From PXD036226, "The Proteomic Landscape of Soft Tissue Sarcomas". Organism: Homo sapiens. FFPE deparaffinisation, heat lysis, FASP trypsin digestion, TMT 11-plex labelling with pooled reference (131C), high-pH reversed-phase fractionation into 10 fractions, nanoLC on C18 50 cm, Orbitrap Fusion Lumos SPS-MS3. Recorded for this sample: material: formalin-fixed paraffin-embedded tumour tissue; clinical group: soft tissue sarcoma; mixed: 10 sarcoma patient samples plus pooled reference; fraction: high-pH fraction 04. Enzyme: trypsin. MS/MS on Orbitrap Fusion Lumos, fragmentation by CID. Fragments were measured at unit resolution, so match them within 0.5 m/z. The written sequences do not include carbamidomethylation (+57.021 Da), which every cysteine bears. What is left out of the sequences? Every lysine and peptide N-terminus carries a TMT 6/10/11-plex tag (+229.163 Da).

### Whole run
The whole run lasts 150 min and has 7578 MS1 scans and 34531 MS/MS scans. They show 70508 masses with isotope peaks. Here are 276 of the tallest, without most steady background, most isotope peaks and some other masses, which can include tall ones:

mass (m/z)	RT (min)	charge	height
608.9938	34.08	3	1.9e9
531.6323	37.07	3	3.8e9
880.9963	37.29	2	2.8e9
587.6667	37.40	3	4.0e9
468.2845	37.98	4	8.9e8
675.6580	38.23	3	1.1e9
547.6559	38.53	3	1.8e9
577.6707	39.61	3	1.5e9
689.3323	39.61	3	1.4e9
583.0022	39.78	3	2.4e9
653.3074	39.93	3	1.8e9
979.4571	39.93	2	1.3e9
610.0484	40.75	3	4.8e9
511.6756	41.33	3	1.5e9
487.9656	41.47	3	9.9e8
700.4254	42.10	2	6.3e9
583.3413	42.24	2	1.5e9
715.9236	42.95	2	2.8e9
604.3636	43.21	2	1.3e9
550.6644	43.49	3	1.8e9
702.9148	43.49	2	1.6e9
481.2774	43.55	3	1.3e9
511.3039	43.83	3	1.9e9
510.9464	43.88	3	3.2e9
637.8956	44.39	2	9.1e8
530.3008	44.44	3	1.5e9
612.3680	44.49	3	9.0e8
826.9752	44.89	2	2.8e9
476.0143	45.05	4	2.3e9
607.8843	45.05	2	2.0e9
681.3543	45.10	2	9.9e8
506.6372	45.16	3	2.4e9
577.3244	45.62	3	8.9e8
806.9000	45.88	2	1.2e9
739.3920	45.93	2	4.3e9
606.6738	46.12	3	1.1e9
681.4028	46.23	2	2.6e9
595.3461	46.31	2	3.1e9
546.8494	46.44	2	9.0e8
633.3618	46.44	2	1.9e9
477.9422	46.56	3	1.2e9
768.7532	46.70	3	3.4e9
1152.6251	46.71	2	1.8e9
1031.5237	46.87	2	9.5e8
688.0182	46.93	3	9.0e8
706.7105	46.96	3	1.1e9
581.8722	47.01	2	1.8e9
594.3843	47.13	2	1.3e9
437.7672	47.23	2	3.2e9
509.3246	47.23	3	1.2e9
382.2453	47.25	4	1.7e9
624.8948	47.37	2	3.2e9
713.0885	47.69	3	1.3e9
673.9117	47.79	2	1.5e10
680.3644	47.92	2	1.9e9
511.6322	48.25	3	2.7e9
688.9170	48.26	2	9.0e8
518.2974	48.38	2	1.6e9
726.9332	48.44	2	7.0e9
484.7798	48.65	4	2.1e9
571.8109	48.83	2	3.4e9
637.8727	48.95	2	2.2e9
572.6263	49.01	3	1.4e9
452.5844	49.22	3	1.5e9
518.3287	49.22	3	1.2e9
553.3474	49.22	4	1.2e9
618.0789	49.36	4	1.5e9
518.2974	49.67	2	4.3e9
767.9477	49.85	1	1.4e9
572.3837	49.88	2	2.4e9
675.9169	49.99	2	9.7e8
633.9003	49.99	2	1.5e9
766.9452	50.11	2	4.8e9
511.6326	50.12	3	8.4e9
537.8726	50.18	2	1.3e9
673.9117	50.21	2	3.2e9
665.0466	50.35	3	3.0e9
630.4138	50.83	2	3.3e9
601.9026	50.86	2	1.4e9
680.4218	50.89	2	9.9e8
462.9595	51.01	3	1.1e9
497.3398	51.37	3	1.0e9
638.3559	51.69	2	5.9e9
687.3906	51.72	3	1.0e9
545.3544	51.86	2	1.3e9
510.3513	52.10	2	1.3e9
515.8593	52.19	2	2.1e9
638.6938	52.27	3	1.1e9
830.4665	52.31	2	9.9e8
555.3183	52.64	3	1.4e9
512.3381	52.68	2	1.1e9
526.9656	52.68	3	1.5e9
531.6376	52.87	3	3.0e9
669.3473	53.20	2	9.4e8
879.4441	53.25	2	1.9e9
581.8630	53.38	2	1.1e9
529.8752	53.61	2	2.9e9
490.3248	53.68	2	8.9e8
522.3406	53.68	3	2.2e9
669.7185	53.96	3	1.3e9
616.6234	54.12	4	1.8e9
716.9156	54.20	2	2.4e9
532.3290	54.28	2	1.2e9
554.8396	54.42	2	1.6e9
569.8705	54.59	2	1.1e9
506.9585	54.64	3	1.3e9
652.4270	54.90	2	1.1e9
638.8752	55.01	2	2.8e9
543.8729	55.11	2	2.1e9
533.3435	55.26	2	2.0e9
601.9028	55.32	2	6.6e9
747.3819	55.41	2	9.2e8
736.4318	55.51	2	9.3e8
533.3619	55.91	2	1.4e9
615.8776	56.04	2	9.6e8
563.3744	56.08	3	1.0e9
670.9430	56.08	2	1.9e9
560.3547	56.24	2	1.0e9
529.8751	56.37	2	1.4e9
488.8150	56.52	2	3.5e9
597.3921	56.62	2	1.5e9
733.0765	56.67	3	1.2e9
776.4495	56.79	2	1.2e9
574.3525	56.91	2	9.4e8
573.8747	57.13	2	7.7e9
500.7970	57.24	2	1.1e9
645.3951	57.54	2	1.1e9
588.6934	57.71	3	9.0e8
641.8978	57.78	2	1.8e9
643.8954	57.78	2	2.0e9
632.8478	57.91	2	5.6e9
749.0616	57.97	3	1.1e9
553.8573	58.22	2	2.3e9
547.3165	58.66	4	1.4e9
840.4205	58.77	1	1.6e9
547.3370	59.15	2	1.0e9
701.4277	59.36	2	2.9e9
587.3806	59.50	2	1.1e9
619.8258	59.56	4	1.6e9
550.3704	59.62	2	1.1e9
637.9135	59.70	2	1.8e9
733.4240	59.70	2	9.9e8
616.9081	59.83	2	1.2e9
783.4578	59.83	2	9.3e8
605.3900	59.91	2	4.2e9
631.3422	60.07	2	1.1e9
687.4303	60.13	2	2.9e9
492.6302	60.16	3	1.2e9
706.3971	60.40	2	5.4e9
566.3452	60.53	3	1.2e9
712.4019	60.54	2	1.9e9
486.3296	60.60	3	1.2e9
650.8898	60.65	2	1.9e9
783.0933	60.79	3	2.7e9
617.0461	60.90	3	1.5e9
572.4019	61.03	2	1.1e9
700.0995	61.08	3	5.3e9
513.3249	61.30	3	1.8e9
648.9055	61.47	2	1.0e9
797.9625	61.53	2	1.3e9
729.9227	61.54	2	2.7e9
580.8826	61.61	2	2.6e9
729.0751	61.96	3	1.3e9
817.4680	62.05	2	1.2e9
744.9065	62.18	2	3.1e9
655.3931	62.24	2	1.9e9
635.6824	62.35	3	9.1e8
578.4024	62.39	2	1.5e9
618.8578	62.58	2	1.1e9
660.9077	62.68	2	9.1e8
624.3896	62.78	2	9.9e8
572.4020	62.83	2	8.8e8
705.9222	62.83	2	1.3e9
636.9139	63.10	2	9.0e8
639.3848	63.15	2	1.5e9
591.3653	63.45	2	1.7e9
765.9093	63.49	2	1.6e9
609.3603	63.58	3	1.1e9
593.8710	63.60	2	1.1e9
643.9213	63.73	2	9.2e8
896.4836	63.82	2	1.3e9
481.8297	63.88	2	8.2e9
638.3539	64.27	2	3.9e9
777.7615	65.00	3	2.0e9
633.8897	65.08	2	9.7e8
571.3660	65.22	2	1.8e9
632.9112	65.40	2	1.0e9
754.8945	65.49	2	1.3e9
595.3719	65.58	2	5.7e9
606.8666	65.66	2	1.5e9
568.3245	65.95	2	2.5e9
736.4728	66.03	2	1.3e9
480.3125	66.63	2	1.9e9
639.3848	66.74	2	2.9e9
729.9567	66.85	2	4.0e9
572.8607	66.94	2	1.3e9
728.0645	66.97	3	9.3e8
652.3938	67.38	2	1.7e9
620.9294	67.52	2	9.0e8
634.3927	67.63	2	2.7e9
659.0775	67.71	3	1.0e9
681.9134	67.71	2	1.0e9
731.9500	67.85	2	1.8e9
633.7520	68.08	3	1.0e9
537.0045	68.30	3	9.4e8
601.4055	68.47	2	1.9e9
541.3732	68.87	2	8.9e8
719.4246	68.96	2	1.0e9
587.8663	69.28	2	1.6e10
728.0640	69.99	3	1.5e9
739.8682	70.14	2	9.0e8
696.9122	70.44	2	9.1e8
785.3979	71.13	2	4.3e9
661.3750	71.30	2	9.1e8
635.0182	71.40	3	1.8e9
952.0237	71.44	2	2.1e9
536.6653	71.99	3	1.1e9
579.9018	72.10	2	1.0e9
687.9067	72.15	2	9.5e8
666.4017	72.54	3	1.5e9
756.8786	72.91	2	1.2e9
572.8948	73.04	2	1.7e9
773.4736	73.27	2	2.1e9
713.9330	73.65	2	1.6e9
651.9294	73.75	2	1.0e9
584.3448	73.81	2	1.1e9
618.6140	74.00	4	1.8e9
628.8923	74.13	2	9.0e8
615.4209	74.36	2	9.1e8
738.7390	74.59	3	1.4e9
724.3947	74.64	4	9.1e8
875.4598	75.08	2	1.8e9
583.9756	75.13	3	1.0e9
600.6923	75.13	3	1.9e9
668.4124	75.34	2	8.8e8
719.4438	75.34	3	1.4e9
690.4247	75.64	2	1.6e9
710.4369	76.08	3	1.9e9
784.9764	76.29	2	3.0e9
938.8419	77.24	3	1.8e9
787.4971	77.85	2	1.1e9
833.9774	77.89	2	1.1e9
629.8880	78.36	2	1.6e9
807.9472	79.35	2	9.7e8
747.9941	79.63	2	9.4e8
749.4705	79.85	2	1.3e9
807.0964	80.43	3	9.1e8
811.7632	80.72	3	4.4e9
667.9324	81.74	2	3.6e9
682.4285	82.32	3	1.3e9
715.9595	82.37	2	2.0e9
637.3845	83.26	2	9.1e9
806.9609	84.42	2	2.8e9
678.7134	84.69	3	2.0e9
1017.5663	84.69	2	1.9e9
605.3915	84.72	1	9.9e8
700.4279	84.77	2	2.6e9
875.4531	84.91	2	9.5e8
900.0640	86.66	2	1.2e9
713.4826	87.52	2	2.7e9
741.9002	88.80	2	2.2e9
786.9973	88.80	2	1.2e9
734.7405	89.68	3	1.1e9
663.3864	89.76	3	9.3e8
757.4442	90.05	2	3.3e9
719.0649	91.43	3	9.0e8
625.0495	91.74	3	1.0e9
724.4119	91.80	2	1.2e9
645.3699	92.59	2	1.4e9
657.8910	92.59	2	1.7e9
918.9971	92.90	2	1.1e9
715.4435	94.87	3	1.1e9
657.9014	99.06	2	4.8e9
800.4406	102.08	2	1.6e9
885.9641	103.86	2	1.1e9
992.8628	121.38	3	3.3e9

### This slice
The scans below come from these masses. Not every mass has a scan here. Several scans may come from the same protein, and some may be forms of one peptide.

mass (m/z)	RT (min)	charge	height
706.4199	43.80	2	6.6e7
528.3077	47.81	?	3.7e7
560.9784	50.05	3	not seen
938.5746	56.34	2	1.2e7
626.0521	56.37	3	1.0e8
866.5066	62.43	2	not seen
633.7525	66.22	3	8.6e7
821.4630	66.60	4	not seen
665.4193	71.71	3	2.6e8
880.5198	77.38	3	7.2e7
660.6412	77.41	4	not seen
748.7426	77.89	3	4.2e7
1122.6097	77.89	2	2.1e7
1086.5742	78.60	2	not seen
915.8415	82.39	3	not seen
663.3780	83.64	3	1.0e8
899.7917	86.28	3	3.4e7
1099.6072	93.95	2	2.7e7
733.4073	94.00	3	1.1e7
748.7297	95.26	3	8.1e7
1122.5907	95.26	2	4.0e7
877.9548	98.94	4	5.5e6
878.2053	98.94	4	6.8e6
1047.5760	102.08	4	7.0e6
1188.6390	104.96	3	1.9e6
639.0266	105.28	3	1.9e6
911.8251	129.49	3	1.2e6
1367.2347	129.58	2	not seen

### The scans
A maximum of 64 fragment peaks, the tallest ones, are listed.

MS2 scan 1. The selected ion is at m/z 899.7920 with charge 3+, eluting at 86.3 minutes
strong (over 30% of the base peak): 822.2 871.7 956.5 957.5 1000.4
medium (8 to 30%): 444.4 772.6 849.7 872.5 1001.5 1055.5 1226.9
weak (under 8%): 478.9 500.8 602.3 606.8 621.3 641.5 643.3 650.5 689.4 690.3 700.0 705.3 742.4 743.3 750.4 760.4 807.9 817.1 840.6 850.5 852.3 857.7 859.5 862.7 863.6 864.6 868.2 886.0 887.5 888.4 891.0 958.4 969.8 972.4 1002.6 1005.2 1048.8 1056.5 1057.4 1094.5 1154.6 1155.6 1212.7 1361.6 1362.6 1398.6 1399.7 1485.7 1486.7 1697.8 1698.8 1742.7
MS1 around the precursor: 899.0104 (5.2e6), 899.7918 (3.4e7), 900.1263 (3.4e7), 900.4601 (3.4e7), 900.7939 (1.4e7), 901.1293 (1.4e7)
Best match: FN[Deamidated]EEHIPDSPFVVPVASPSGDAR
Confidence in the match: 0.95
From: Filamin-A (FLNA, P21333)
Labelled peaks: {"444.4": "b5^2", "478.9": "y10^2", "500.8": "b6^2", "602.3": "y6", "606.8": "b8^2", "621.3": "b3", "689.4": "y7", "690.3": "y7 M+1", "700.0": "y14^2", "742.4": "y8-H2O", "750.4": "b4", "760.4": "y8", "772.6": "b11^2", "822.2": "b12^2", "849.7": "y17^2", "859.5": "y9", "871.7": "b13^2", "887.5": "b5", "888.4": "b5 M+1", "956.5": "y10", "957.5": "y10 M+1", "1000.4": "b6", "1001.5": "b6 M+1", "1005.2": "b16^2", "1055.5": "y11", "1056.5": "y11 M+1", "1154.6": "y12", "1155.6": "y12 M+1", "1212.7": "b8", "1226.9": "b21^2", "1398.6": "y14", "1399.7": "y14 M+1", "1485.7": "y15", "1486.7": "y15 M+1", "1697.8": "y17", "1698.8": "y17 M+1"}

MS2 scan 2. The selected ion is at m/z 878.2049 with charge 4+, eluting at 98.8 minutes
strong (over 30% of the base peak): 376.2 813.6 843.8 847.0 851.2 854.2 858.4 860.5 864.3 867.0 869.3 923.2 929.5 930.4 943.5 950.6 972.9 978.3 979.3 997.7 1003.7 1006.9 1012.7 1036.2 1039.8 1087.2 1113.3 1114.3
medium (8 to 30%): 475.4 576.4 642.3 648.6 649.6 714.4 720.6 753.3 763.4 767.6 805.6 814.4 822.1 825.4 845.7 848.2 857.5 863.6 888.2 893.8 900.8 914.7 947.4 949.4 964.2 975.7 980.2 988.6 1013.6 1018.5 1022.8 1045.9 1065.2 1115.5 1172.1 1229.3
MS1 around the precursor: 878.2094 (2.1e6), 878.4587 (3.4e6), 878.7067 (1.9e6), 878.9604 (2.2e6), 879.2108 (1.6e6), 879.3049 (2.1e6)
Best match: CAPGVVGPAEADIDFDIIRN[Deamidated]DNDTFTVK with an M+1 precursor
Confidence in the match: 0.20
Could also be: CAPGVVGPAEADIDFDIIRNDN[Deamidated]DTFTVK with an M+1 precursor, 0.15; other, 0.65
From: Filamin-A (FLNA, P21333), if the peptide is right
Labelled peaks (top candidate): {"376.2": "y1", "475.4": "y2", "576.4": "y3", "642.3": "y9^2", "714.4": "b5", "720.6": "y10^2", "813.6": "b6", "814.4": "b6 M+1", "949.4": "b8-H2O", "979.3": "b17^2"}

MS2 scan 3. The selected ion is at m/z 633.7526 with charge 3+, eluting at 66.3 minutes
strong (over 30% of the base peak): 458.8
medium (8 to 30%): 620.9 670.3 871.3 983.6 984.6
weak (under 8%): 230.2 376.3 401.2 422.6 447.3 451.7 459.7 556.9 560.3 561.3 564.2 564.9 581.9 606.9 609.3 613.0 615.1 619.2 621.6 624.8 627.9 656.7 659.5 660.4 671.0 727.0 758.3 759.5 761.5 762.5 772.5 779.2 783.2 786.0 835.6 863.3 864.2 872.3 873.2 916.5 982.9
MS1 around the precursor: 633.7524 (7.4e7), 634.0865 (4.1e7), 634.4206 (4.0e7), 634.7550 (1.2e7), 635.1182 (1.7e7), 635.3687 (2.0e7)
Best match: not identified

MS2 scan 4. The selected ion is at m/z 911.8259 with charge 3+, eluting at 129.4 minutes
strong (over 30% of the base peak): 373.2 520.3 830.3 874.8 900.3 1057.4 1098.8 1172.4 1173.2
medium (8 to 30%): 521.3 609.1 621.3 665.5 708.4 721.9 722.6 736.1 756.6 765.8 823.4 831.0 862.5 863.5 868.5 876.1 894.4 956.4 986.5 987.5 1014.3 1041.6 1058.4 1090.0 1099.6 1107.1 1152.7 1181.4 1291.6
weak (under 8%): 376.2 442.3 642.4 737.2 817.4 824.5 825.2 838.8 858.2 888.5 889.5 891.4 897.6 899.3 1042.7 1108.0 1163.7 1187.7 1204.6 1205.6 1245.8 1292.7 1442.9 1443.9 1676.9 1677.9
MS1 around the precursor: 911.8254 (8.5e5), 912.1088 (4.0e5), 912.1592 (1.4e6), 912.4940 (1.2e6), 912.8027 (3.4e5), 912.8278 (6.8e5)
Best match: LVSIGYPQELLSFAYDSTFPTR
Confidence in the match: 0.99
From: Cytosolic purine 5'-nucleotidase (NT5C2, P49902)
Labelled peaks: {"373.2": "y3", "442.3": "b2", "520.3": "y4", "521.3": "y4 M+1", "609.1": "b9^2", "621.3": "y5", "642.4": "b4", "665.5": "b10^2", "708.4": "y6", "721.9": "b11^2", "756.6": "b12-H2O^2", "765.8": "b12^2", "823.4": "y7", "824.5": "y7 M+1", "830.3": "b13-H2O^2", "862.5": "b6", "863.5": "b6 M+1", "874.8": "b14^2", "956.4": "b15^2", "986.5": "y8", "987.5": "y8 M+1", "1057.4": "y9 or b17^2", "1098.8": "b18-H2O^2", "1172.4": "b19-H2O^2", "1181.4": "b19^2", "1204.6": "y10", "1205.6": "y10 M+1", "1291.6": "y11", "1292.7": "y11 M+1", "1442.9": "b11", "1443.9": "b11 M+1", "1676.9": "b13", "1677.9": "b13 M+1"}

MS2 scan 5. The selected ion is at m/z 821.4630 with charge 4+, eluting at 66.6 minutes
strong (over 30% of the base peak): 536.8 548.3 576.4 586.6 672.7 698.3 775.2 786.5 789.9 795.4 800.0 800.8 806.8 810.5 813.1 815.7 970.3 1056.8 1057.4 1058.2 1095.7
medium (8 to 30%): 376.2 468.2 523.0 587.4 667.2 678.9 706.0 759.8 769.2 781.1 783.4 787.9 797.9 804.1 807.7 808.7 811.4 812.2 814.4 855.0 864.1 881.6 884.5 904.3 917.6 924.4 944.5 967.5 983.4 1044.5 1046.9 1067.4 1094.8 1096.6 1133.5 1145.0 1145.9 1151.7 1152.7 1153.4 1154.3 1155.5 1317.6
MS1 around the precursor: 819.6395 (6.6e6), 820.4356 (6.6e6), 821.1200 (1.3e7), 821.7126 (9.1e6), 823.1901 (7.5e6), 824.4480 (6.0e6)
Best match: YKGQHVPGSPFQFTVGPLGEGGAHK
Confidence in the match: 0.99
From: Filamin-A (FLNA, P21333)
Labelled peaks: {"376.2": "y1", "536.8": "b5^2", "576.4": "y10^2", "586.6": "b6^2", "672.7": "y18^3", "698.3": "y5", "881.6": "b21^3", "884.5": "y7", "917.6": "b4-H2O", "924.4": "b23^3", "1056.8": "y19^2", "1094.8": "y9", "1133.5": "y10-H2O", "1151.7": "y10"}

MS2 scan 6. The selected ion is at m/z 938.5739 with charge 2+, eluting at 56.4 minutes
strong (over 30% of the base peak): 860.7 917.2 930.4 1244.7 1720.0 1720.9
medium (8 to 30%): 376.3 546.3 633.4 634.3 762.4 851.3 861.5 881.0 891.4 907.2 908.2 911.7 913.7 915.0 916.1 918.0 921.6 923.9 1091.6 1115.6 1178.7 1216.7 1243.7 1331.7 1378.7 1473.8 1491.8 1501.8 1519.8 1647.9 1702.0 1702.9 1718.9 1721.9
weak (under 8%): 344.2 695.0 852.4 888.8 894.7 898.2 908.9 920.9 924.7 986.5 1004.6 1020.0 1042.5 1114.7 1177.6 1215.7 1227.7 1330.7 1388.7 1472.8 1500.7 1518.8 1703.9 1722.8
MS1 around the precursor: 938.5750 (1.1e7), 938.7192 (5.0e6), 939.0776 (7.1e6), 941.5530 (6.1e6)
Best match: RLTVSSLQESGLK
Confidence in the match: 0.99
From: Filamin-A (FLNA, P21333)
Labelled peaks: {"376.3": "y1", "546.3": "y3", "633.4": "y4", "762.4": "y5", "930.4": "parent-NH3^2", "1114.7": "b8", "1177.6": "y9", "1215.7": "a9", "1243.7": "b9", "1330.7": "b10", "1473.8": "y12-NH3", "1500.7": "b12"}

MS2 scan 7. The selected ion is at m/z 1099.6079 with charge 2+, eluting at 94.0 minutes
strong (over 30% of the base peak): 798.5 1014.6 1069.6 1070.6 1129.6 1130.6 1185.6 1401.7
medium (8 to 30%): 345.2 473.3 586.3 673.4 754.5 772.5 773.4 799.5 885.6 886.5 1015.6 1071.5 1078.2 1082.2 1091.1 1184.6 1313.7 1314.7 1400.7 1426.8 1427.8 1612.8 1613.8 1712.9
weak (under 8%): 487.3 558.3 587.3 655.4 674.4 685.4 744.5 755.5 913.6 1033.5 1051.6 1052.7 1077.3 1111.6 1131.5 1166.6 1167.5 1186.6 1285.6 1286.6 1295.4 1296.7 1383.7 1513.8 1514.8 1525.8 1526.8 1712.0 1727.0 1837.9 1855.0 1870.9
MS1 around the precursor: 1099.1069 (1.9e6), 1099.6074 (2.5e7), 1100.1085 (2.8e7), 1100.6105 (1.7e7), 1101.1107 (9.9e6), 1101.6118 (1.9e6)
Best match: DQLSVLEN[Deamidated]GVDIVVGTPGR
Confidence in the match: 0.99
From: ATP-dependent RNA helicase DDX1 (DDX1, Q92499)
Labelled peaks: {"345.2": "b1", "473.3": "b2", "487.3": "y5", "558.3": "a3", "586.3": "y6 or b3", "655.4": "b4-H2O", "673.4": "b4", "674.4": "b4 M+1", "685.4": "y7", "744.5": "a5", "754.5": "b5-H2O or y15-H2O^2", "772.5": "b5", "773.4": "b5 M+1", "798.5": "y8", "799.5": "y8 M+1", "885.6": "b6", "886.5": "b6 M+1", "913.6": "y9", "1014.6": "b7", "1015.6": "b7 M+1", "1051.6": "y11-H2O", "1069.6": "y11", "1111.6": "b8-H2O", "1129.6": "b8", "1166.6": "y12-H2O", "1167.5": "y12-NH3", "1184.6": "y12", "1186.6": "b9", "1285.6": "b10", "1286.6": "b10 M+1", "1296.7": "y13-NH3", "1313.7": "y13", "1383.7": "b11-NH3", "1400.7": "b11", "1426.8": "y14", "1513.8": "b12", "1525.8": "y15", "1612.8": "y16 or b13", "1712.0": "b14"}

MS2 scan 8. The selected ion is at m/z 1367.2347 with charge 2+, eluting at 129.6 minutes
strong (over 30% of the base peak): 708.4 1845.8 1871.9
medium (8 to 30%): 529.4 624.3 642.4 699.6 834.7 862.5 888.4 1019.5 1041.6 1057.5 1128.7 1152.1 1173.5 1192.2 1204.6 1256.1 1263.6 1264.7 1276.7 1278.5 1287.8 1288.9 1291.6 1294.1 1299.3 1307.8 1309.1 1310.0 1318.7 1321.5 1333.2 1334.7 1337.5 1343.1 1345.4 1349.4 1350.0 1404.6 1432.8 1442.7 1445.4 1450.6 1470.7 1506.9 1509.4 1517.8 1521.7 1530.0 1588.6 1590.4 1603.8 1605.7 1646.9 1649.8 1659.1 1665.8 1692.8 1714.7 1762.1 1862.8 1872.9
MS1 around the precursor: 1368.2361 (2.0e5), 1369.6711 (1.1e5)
Same neutral mass as scan 4, in a different charge state and at about the same time. The peaks in common include scan 4's b4, b6, b11, y6, y10 and y11.
Best match: LVSIGYPQELLSFAYDSTFPTR
Confidence in the match: 0.99
From: Cytosolic purine 5'-nucleotidase (NT5C2, P49902)
Labelled peaks: {"529.4": "b3", "642.4": "b4", "699.6": "b5", "708.4": "y6", "862.5": "b6", "1057.5": "y9", "1204.6": "y10", "1291.6": "y11", "1404.6": "y12", "1442.7": "b11", "1517.8": "y13", "1530.0": "b12", "1646.9": "y14", "1871.9": "y16", "1872.9": "y16 M+1"}

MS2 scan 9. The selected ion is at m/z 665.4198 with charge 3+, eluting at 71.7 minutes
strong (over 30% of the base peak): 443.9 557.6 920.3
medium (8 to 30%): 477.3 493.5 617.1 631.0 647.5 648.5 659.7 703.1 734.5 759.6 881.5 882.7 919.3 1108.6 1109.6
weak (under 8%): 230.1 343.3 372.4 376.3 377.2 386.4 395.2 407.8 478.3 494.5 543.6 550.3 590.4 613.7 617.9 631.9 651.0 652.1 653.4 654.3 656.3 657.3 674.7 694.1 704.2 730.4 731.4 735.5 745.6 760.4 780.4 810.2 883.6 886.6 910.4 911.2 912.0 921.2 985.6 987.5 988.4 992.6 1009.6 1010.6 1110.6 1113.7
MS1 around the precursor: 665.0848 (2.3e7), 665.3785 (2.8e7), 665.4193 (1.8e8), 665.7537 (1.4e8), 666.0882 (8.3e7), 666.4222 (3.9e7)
Best match: unidentified

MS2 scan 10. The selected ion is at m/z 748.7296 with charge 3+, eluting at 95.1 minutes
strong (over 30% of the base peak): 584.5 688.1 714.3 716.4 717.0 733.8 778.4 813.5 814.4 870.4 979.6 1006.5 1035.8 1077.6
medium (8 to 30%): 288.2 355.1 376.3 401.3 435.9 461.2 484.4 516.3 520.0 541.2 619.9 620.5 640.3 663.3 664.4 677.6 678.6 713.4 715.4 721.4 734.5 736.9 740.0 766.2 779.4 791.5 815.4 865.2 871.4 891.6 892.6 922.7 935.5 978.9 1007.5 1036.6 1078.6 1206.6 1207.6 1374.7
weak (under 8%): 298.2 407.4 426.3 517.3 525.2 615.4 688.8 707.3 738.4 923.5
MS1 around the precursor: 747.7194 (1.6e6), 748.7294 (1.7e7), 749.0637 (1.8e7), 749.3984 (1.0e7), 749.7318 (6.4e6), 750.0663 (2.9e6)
Best match: CAPGVVGPAEADIDFDIIR
Confidence in the match: 0.99
From: Filamin-A (FLNA, P21333)
Labelled peaks: {"288.2": "y2", "401.3": "y3", "407.4": "b6^2", "435.9": "b7^2", "461.2": "b2", "516.3": "y4", "517.3": "y4 M+1", "520.0": "b9^2", "584.5": "b10^2", "615.4": "b4", "619.9": "b11^2", "663.3": "y5", "664.4": "y5 M+1", "677.6": "b12^2", "688.1": "y12^2", "707.3": "y13-H2O^2", "714.3": "b5", "715.4": "b5 M+1", "716.4": "y13^2", "733.8": "b13^2", "766.2": "y14^2", "778.4": "y6", "779.4": "y6 M+1", "791.5": "b14^2", "813.5": "b6", "814.4": "b6 M+1", "865.2": "b15^2", "870.4": "b7", "871.4": "b7 M+1", "891.6": "y7", "922.7": "b16^2", "978.9": "b17^2", "1006.5": "y8", "1007.5": "y8 M+1", "1035.8": "b18^2", "1077.6": "y9", "1078.6": "y9 M+1", "1206.6": "y10", "1374.7": "y12"}

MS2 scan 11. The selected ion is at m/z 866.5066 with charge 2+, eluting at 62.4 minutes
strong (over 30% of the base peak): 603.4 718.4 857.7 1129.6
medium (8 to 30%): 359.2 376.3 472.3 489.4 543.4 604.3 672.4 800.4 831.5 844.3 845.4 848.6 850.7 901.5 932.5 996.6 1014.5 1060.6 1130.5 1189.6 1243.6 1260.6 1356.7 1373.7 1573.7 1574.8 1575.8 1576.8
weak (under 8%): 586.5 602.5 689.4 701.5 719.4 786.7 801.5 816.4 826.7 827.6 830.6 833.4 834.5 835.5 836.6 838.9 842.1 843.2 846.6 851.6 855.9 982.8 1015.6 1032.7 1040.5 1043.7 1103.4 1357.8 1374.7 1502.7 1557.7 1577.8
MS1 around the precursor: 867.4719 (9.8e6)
Best match: ELAEQTLN[Deamidated]NIK
Confidence in the match: 0.99
From: ATP-dependent RNA helicase DDX1 (DDX1, Q92499)
Labelled peaks: {"359.2": "b1", "376.3": "y1", "472.3": "b2", "489.4": "y2", "543.4": "b3", "603.4": "y3", "604.3": "y3 M+1", "672.4": "b4", "701.5": "y4-NH3", "718.4": "y4", "719.4": "y4 M+1", "800.4": "b5", "801.5": "b5 M+1", "831.5": "y5", "857.7": "parent-H2O^2", "901.5": "b6", "932.5": "y6", "996.6": "b7-H2O", "1014.5": "b7", "1015.6": "b7 M+1", "1043.7": "y7-NH3", "1060.6": "y7", "1129.6": "b8", "1130.5": "b8 M+1", "1189.6": "y8", "1243.6": "b9", "1260.6": "y9", "1356.7": "b10", "1357.8": "b10 M+1", "1373.7": "y10", "1374.7": "y10 M+1"}

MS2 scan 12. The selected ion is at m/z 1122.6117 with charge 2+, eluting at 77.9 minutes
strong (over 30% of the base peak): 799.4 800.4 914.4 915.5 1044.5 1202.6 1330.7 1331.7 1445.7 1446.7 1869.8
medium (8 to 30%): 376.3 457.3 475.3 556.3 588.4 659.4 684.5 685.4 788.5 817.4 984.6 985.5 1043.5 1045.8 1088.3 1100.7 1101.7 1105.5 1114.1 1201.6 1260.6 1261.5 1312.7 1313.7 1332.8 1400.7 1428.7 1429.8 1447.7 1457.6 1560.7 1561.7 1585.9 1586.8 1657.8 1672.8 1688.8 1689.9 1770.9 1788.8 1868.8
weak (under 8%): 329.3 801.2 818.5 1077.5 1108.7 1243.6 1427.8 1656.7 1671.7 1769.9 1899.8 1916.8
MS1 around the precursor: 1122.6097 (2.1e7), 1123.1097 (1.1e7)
Best match: VQVQDN[Deamidated]EGCPVEALVK
Confidence in the match: 0.99
From: Filamin-A (FLNA, P21333)
Labelled peaks: {"329.3": "b1", "376.3": "y1", "457.3": "b2", "475.3": "y2", "556.3": "b3", "588.4": "y3", "659.4": "y4", "684.5": "b4", "788.5": "y5", "799.4": "b5", "800.4": "b5 M+1", "914.4": "b6", "915.5": "b6 M+1", "984.6": "y7", "1043.5": "b7", "1201.6": "y9", "1243.6": "b9-NH3", "1260.6": "b9", "1261.5": "b9 M+1", "1312.7": "y10-H2O", "1313.7": "y10-NH3", "1330.7": "y10", "1427.8": "y11-H2O", "1428.7": "y11-NH3", "1429.8": "y11-NH3 M+1", "1445.7": "y11", "1560.7": "y12", "1656.7": "b13", "1671.7": "y13-NH3", "1688.8": "y13", "1689.9": "y13 M+1", "1770.9": "y14-NH3", "1868.8": "b15"}

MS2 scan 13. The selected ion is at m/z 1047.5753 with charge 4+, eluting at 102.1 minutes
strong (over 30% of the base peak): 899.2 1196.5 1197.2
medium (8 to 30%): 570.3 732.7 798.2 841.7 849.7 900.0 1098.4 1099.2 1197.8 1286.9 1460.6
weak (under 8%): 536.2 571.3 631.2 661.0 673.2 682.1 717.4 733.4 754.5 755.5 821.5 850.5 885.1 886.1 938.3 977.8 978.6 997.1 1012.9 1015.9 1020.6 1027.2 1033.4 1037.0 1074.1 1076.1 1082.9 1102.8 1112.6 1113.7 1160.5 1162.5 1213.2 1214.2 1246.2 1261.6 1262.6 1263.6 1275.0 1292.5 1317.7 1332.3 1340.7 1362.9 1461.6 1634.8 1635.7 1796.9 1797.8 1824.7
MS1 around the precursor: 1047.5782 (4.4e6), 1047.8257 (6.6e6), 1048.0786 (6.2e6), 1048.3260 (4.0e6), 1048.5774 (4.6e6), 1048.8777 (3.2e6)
Best match: EEGPYEVEVTYDGVPVPGSPFPLE[Methyl]AVAPTKPSK
Confidence in the match: 0.30
Could also be: other, 0.70
From: Filamin-A (FLNA, P21333), if the peptide is right
Labelled peaks: {"732.7": "y17^3", "798.2": "y19^3 or y11-H2O^2", "849.7": "b13^2 or y21^3", "899.2": "b14^2", "977.8": "y14^2", "997.1": "b16^2", "1033.4": "b7", "1074.1": "b18^2", "1098.4": "y17^2", "1196.5": "y19^2", "1261.6": "b9", "1262.6": "b9 M+1", "1796.9": "b14", "1797.8": "b14 M+1"}

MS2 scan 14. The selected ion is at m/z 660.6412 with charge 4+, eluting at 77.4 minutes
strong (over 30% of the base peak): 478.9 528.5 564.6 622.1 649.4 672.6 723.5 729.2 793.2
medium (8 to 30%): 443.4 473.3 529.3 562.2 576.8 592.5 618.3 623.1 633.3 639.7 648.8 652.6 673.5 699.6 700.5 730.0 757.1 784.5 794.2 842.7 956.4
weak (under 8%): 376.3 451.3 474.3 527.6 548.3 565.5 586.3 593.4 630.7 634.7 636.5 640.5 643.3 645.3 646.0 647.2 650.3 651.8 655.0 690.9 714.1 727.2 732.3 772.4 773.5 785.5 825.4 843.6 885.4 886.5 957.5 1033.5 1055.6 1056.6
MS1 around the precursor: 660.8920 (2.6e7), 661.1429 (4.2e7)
Best match: DAGEGLLAVQITDPE[Methyl]GKPK
Confidence in the match: 0.75
Could also be: other, 0.25
From: Filamin-A (FLNA, P21333), if the peptide is right
Labelled peaks: {"376.3": "y1", "443.4": "b7^2", "473.3": "y2 or b3", "478.9": "b8^2", "528.5": "b9^2", "562.2": "y11^3", "564.6": "y6^2", "592.5": "b10^2", "622.1": "y7^2", "648.8": "b11^2", "672.6": "y8^2", "699.6": "b12^2", "723.5": "y16^3", "729.2": "y9^2", "757.1": "b13^2", "772.4": "b6", "793.2": "y10^2", "842.7": "y11^2", "885.4": "b7", "956.4": "b8", "957.5": "b8 M+1", "1055.6": "b9"}

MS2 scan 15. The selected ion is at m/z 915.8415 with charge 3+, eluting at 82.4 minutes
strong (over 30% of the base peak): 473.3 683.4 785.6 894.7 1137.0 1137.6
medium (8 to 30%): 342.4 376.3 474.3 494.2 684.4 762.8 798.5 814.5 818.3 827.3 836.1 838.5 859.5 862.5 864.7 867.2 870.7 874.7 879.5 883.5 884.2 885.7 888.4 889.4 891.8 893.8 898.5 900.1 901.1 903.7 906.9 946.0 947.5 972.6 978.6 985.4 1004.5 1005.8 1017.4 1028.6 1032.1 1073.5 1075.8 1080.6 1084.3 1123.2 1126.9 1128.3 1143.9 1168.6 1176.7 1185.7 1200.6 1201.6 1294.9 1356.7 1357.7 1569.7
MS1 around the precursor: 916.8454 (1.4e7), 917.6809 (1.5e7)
Best match: YTPVQQ[Deamidated]GPVGVNVTYGGDPIPK
Confidence in the match: 0.85
Could also be: YTPVQ[Deamidated]QGPVGVNVTYGGDPIPK, 0.10
The peaks do not settle the modification site.
From: Filamin-A (FLNA, P21333)
Labelled peaks (top candidate): {"342.4": "y4^2", "376.3": "y1", "473.3": "y2", "474.3": "y2 M+1", "494.2": "b2", "683.4": "y4", "684.4": "y4 M+1", "785.6": "b13^2", "798.5": "y5", "836.1": "b14^2", "900.1": "y16^2", "946.0": "b16^2", "947.5": "b6", "1004.5": "b7", "1028.6": "y18^2", "1032.1": "b18^2", "1080.6": "b19^2", "1126.9": "y20^2", "1128.3": "b20-H2O^2", "1137.0": "b20^2", "1176.7": "y9", "1185.7": "b21^2", "1200.6": "b9", "1201.6": "b9 M+1", "1356.7": "b11", "1357.7": "b11 M+1", "1569.7": "b13"}

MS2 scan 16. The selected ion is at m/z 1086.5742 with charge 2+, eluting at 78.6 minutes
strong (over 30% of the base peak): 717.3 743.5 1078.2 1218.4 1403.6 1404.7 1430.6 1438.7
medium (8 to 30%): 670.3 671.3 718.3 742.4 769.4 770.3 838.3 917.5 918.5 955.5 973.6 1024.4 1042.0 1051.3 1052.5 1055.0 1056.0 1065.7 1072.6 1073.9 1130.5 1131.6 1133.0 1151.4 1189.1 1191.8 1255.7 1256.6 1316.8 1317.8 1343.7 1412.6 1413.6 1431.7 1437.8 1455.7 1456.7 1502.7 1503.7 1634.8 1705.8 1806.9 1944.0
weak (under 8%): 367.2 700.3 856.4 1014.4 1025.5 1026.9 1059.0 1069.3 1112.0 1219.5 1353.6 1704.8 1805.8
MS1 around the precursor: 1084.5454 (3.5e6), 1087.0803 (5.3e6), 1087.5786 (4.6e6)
Best match: HTAMVSWGGVSIPNSPFR
Confidence in the match: 0.99
From: Filamin-A (FLNA, P21333)
Labelled peaks: {"367.2": "b1", "670.3": "b4", "671.3": "b4 M+1", "700.3": "y6-NH3", "717.3": "y6", "718.3": "y6 M+1", "769.4": "b5", "770.3": "b5 M+1", "838.3": "b6-H2O", "856.4": "b6", "917.5": "y8", "1014.4": "a7", "1024.4": "b7-H2O", "1025.5": "b7-H2O M+1", "1130.5": "y11", "1131.6": "y11 M+1", "1255.7": "b10", "1316.8": "y12", "1403.6": "y13", "1437.8": "b12-H2O", "1455.7": "b12", "1502.7": "y14", "1704.8": "y16", "1805.8": "y17"}

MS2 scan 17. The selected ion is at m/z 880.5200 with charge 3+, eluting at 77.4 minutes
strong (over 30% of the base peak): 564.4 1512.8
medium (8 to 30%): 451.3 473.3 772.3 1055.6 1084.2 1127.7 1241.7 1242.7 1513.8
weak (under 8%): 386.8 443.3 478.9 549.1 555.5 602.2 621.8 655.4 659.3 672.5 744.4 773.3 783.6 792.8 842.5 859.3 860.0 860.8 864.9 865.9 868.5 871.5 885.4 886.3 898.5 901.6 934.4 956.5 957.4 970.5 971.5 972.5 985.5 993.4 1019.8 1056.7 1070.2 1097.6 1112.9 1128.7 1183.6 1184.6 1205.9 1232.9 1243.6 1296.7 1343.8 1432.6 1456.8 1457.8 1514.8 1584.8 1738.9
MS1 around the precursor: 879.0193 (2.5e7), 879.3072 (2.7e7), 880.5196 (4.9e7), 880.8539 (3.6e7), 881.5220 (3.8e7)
Best match: not identified

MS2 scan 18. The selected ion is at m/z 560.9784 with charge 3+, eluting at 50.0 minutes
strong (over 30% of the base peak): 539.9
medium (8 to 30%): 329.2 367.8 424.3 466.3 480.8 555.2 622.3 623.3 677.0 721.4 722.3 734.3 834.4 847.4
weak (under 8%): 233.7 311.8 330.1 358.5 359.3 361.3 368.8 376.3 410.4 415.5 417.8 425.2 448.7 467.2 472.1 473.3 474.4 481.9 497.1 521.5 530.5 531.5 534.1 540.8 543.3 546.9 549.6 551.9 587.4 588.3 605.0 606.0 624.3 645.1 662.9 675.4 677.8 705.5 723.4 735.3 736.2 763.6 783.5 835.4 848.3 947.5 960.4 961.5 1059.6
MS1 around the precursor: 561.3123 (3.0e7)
Best match: AGN[Deamidated]NM[Oxidation]LLVGVHGPR
Confidence in the match: 0.80
Could also be: AGNN[Deamidated]M[Oxidation]LLVGVHGPR, 0.15
The peaks do not settle the modification site.
From: Filamin-A (FLNA, P21333)
Labelled peaks (top candidate): {"233.7": "y4^2", "311.8": "y6^2", "329.2": "y3", "361.3": "y7^2", "367.8": "b5^2", "417.8": "y8^2", "424.3": "b6^2", "466.3": "y4", "467.2": "y4 M+1", "473.3": "b3", "480.8": "b7^2", "555.2": "parent-H2O^3", "587.4": "b4", "588.3": "b4 M+1", "622.3": "y6", "623.3": "y6 M+1", "677.0": "b11^2", "705.5": "b12^2", "721.4": "y7", "722.3": "y7 M+1", "734.3": "b5", "735.3": "b5 M+1", "834.4": "y8", "835.4": "y8 M+1", "847.4": "b6", "848.3": "b6 M+1", "947.5": "y9", "960.4": "b7", "961.5": "b7 M+1", "1059.6": "b8"}

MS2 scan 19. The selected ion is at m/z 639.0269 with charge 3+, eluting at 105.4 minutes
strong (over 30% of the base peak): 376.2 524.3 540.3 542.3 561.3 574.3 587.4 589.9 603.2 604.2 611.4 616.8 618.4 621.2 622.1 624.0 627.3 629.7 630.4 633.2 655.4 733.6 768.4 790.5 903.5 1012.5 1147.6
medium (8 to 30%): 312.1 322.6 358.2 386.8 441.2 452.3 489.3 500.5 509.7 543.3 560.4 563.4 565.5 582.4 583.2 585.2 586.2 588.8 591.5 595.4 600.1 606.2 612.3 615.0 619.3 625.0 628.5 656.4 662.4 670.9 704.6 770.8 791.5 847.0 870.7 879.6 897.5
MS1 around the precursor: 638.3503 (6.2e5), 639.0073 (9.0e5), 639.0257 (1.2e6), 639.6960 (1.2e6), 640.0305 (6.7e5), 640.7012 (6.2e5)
Best match: AFLTQLDELLTEHR
Confidence in the match: 0.99
From: Cytochrome P450 2D6 (CYP2D6, P10635) (or a close relative)
Labelled peaks: {"312.1": "y2", "376.2": "y9^3", "441.2": "y3", "452.3": "y11^3 or b6^2", "509.7": "b7^2", "542.3": "y4", "543.3": "y4 M+1", "561.3": "b3", "563.4": "y9^2", "565.5": "b8-H2O^2", "574.3": "b8^2", "627.3": "y10^2", "633.2": "parent-H2O^3", "655.4": "y5", "656.4": "y5 M+1", "662.4": "b4", "768.4": "y6", "790.5": "b5", "791.5": "b5 M+1", "897.5": "y7", "903.5": "b6", "1012.5": "y8", "1147.6": "b8"}

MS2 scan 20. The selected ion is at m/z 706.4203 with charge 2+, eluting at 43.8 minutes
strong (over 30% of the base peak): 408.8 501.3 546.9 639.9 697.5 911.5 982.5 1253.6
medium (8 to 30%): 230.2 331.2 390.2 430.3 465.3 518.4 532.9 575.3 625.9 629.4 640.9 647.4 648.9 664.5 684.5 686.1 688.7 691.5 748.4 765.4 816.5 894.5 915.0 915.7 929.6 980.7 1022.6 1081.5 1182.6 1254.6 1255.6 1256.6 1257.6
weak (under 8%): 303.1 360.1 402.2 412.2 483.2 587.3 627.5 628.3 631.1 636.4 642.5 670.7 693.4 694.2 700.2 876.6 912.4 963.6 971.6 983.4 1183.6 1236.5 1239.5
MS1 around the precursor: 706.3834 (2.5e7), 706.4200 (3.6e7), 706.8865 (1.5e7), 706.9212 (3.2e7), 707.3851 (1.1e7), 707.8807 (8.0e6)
Best match: not identified

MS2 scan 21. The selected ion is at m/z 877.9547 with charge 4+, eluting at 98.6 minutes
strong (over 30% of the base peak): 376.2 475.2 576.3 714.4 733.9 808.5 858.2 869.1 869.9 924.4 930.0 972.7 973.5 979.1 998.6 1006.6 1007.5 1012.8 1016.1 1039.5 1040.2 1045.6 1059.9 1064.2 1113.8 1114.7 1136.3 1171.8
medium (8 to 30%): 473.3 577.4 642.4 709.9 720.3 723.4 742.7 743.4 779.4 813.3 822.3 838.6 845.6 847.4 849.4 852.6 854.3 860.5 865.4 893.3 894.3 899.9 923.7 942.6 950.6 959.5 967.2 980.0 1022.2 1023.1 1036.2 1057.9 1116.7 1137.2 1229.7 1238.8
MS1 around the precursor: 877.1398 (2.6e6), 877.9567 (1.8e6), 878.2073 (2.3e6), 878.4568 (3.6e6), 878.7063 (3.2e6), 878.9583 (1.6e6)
Best match: CAPGVVGPAEADIDFDIIRN[Deamidated]DNDTFTVK
Confidence in the match: 0.35
Could also be: CAPGVVGPAEADIDFDIIRNDN[Deamidated]DTFTVK, 0.30; CAPGVVGPAEADIDFDIIR[Deamidated]NDNDTFTVK, 0.20; other, 0.15
The peaks do not settle the modification site.
From: Filamin-A (FLNA, P21333)
Labelled peaks (top candidate): {"376.2": "y1", "475.2": "y2", "576.3": "y3", "642.4": "y9^2", "714.4": "b5", "720.3": "y10^2", "723.4": "y4", "813.3": "b6", "865.4": "b15^2", "979.1": "b17^2", "1022.2": "y15^2", "1113.8": "b19^2", "1136.3": "y17^2", "1171.8": "y18^2"}

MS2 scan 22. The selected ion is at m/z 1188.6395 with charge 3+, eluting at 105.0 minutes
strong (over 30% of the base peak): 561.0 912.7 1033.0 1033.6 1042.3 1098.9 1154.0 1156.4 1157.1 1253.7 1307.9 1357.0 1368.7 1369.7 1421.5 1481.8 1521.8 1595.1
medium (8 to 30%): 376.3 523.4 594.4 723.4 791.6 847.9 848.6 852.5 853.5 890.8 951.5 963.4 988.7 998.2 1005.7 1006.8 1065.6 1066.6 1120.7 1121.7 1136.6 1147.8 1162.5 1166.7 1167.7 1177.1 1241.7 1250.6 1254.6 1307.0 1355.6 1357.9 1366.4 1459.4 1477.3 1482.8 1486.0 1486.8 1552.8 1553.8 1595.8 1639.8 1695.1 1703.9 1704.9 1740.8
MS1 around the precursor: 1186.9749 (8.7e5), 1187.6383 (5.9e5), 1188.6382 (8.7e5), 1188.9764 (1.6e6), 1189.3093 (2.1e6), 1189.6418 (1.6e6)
Best match: AFAEKN[Deamidated]NLSFIETSALDSTNVEEAFK
Confidence in the match: 0.85
Could also be: AFAEKNN[Deamidated]LSFIETSALDSTNVEEAFK, 0.10
The peaks do not settle the modification site.
From: Ras-related protein Rab-11B (RAB11B, Q15907)
Labelled peaks (top candidate): {"376.3": "y1", "523.4": "y2", "561.0": "b6^2", "594.4": "y3", "723.4": "y4", "791.6": "b10^2", "847.9": "b11^2", "852.5": "y5", "853.5": "y5 M+1", "912.7": "b12^2", "951.5": "y6", "963.4": "b13^2", "1005.7": "b5", "1006.8": "b14^2", "1042.3": "b15^2", "1065.6": "y7", "1066.6": "y7 M+1", "1098.9": "b16^2", "1120.7": "b6", "1121.7": "b6 M+1", "1156.4": "b17^2", "1166.7": "y8", "1167.7": "y8 M+1", "1250.6": "b19^2", "1253.7": "y9", "1254.6": "y9 M+1", "1307.0": "b20^2", "1357.0": "b21^2", "1368.7": "y10", "1369.7": "y10 M+1", "1421.5": "b22^2", "1481.8": "y11", "1482.8": "y11 M+1", "1486.0": "b23^2", "1521.8": "b24^2", "1552.8": "y12", "1553.8": "y12 M+1", "1595.1": "b25^2", "1639.8": "y13", "1695.1": "b11", "1740.8": "y14"}

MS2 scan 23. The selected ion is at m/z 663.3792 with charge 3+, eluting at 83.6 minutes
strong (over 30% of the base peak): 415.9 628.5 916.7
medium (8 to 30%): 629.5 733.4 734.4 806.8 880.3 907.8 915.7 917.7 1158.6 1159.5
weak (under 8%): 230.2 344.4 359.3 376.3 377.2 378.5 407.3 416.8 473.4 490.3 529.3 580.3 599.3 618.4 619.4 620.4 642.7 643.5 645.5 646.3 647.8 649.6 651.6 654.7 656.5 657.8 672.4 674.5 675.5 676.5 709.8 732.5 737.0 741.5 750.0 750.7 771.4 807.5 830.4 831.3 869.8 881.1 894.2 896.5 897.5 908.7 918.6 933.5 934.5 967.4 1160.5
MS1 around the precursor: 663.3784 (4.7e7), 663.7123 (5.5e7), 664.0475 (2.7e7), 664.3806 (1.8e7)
Best match: not identified

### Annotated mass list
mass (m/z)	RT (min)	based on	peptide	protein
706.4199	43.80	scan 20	not assigned	-
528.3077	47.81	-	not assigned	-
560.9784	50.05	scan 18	AGN[Deamidated]NM[Oxidation]LLVGVHGPR (site uncertain)	FLNA
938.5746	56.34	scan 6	RLTVSSLQESGLK	FLNA
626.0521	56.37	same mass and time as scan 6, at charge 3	RLTVSSLQESGLK	FLNA
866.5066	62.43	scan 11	ELAEQTLN[Deamidated]NIK	DDX1
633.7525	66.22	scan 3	not assigned	-
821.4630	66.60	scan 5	YKGQHVPGSPFQFTVGPLGEGGAHK	FLNA
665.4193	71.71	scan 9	not assigned	-
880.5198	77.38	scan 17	not assigned	-
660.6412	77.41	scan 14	DAGEGLLAVQITDPE[Methyl]GKPK (uncertain)	FLNA, if the peptide is right
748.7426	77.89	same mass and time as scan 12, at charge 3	VQVQDN[Deamidated]EGCPVEALVK	FLNA
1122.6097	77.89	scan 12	VQVQDN[Deamidated]EGCPVEALVK	FLNA
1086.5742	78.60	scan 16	HTAMVSWGGVSIPNSPFR	FLNA
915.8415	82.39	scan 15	YTPVQQ[Deamidated]GPVGVNVTYGGDPIPK (site uncertain)	FLNA
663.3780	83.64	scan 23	not assigned	-
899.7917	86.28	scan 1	FN[Deamidated]EEHIPDSPFVVPVASPSGDAR	FLNA
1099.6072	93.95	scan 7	DQLSVLEN[Deamidated]GVDIVVGTPGR	DDX1
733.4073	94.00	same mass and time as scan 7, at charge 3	DQLSVLEN[Deamidated]GVDIVVGTPGR	DDX1
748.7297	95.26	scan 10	CAPGVVGPAEADIDFDIIR	FLNA
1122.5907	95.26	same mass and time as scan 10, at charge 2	CAPGVVGPAEADIDFDIIR	FLNA
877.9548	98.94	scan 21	CAPGVVGPAEADIDFDIIRN[Deamidated]DNDTFTVK (site uncertain)	FLNA
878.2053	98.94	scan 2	CAPGVVGPAEADIDFDIIRN[Deamidated]DNDTFTVK with an M+1 precursor (only a guess)	FLNA, if the peptide is right
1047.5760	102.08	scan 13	EEGPYEVEVTYDGVPVPGSPFPLE[Methyl]AVAPTKPSK (only a guess)	FLNA, if the peptide is right
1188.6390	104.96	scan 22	AFAEKN[Deamidated]NLSFIETSALDSTNVEEAFK (site uncertain)	RAB11B
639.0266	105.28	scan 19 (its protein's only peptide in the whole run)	AFLTQLDELLTEHR	CYP2D6 (or a close relative) (rests on one peptide)
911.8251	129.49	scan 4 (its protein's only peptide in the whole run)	LVSIGYPQELLSFAYDSTFPTR	NT5C2 (rests on one peptide)
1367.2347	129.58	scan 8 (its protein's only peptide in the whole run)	LVSIGYPQELLSFAYDSTFPTR	NT5C2 (rests on one peptide)

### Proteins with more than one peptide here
- Scans 1, 5, 6, 10, 12, 15, 16, 18 and 21: 9 peptides of Filamin-A (FLNA, P21333). These scans cover residues 709-724, 743-760, 810-837, 937-958, 2216-2240, 2311-2346 and 2585-2598 of its 2647 residues. Scans 2, 13 and 14 may belong here too.
- Scans 7 and 11: 2 peptides of ATP-dependent RNA helicase DDX1 (DDX1, Q92499). These scans cover residues 297-307 and 331-349 of its 740 residues.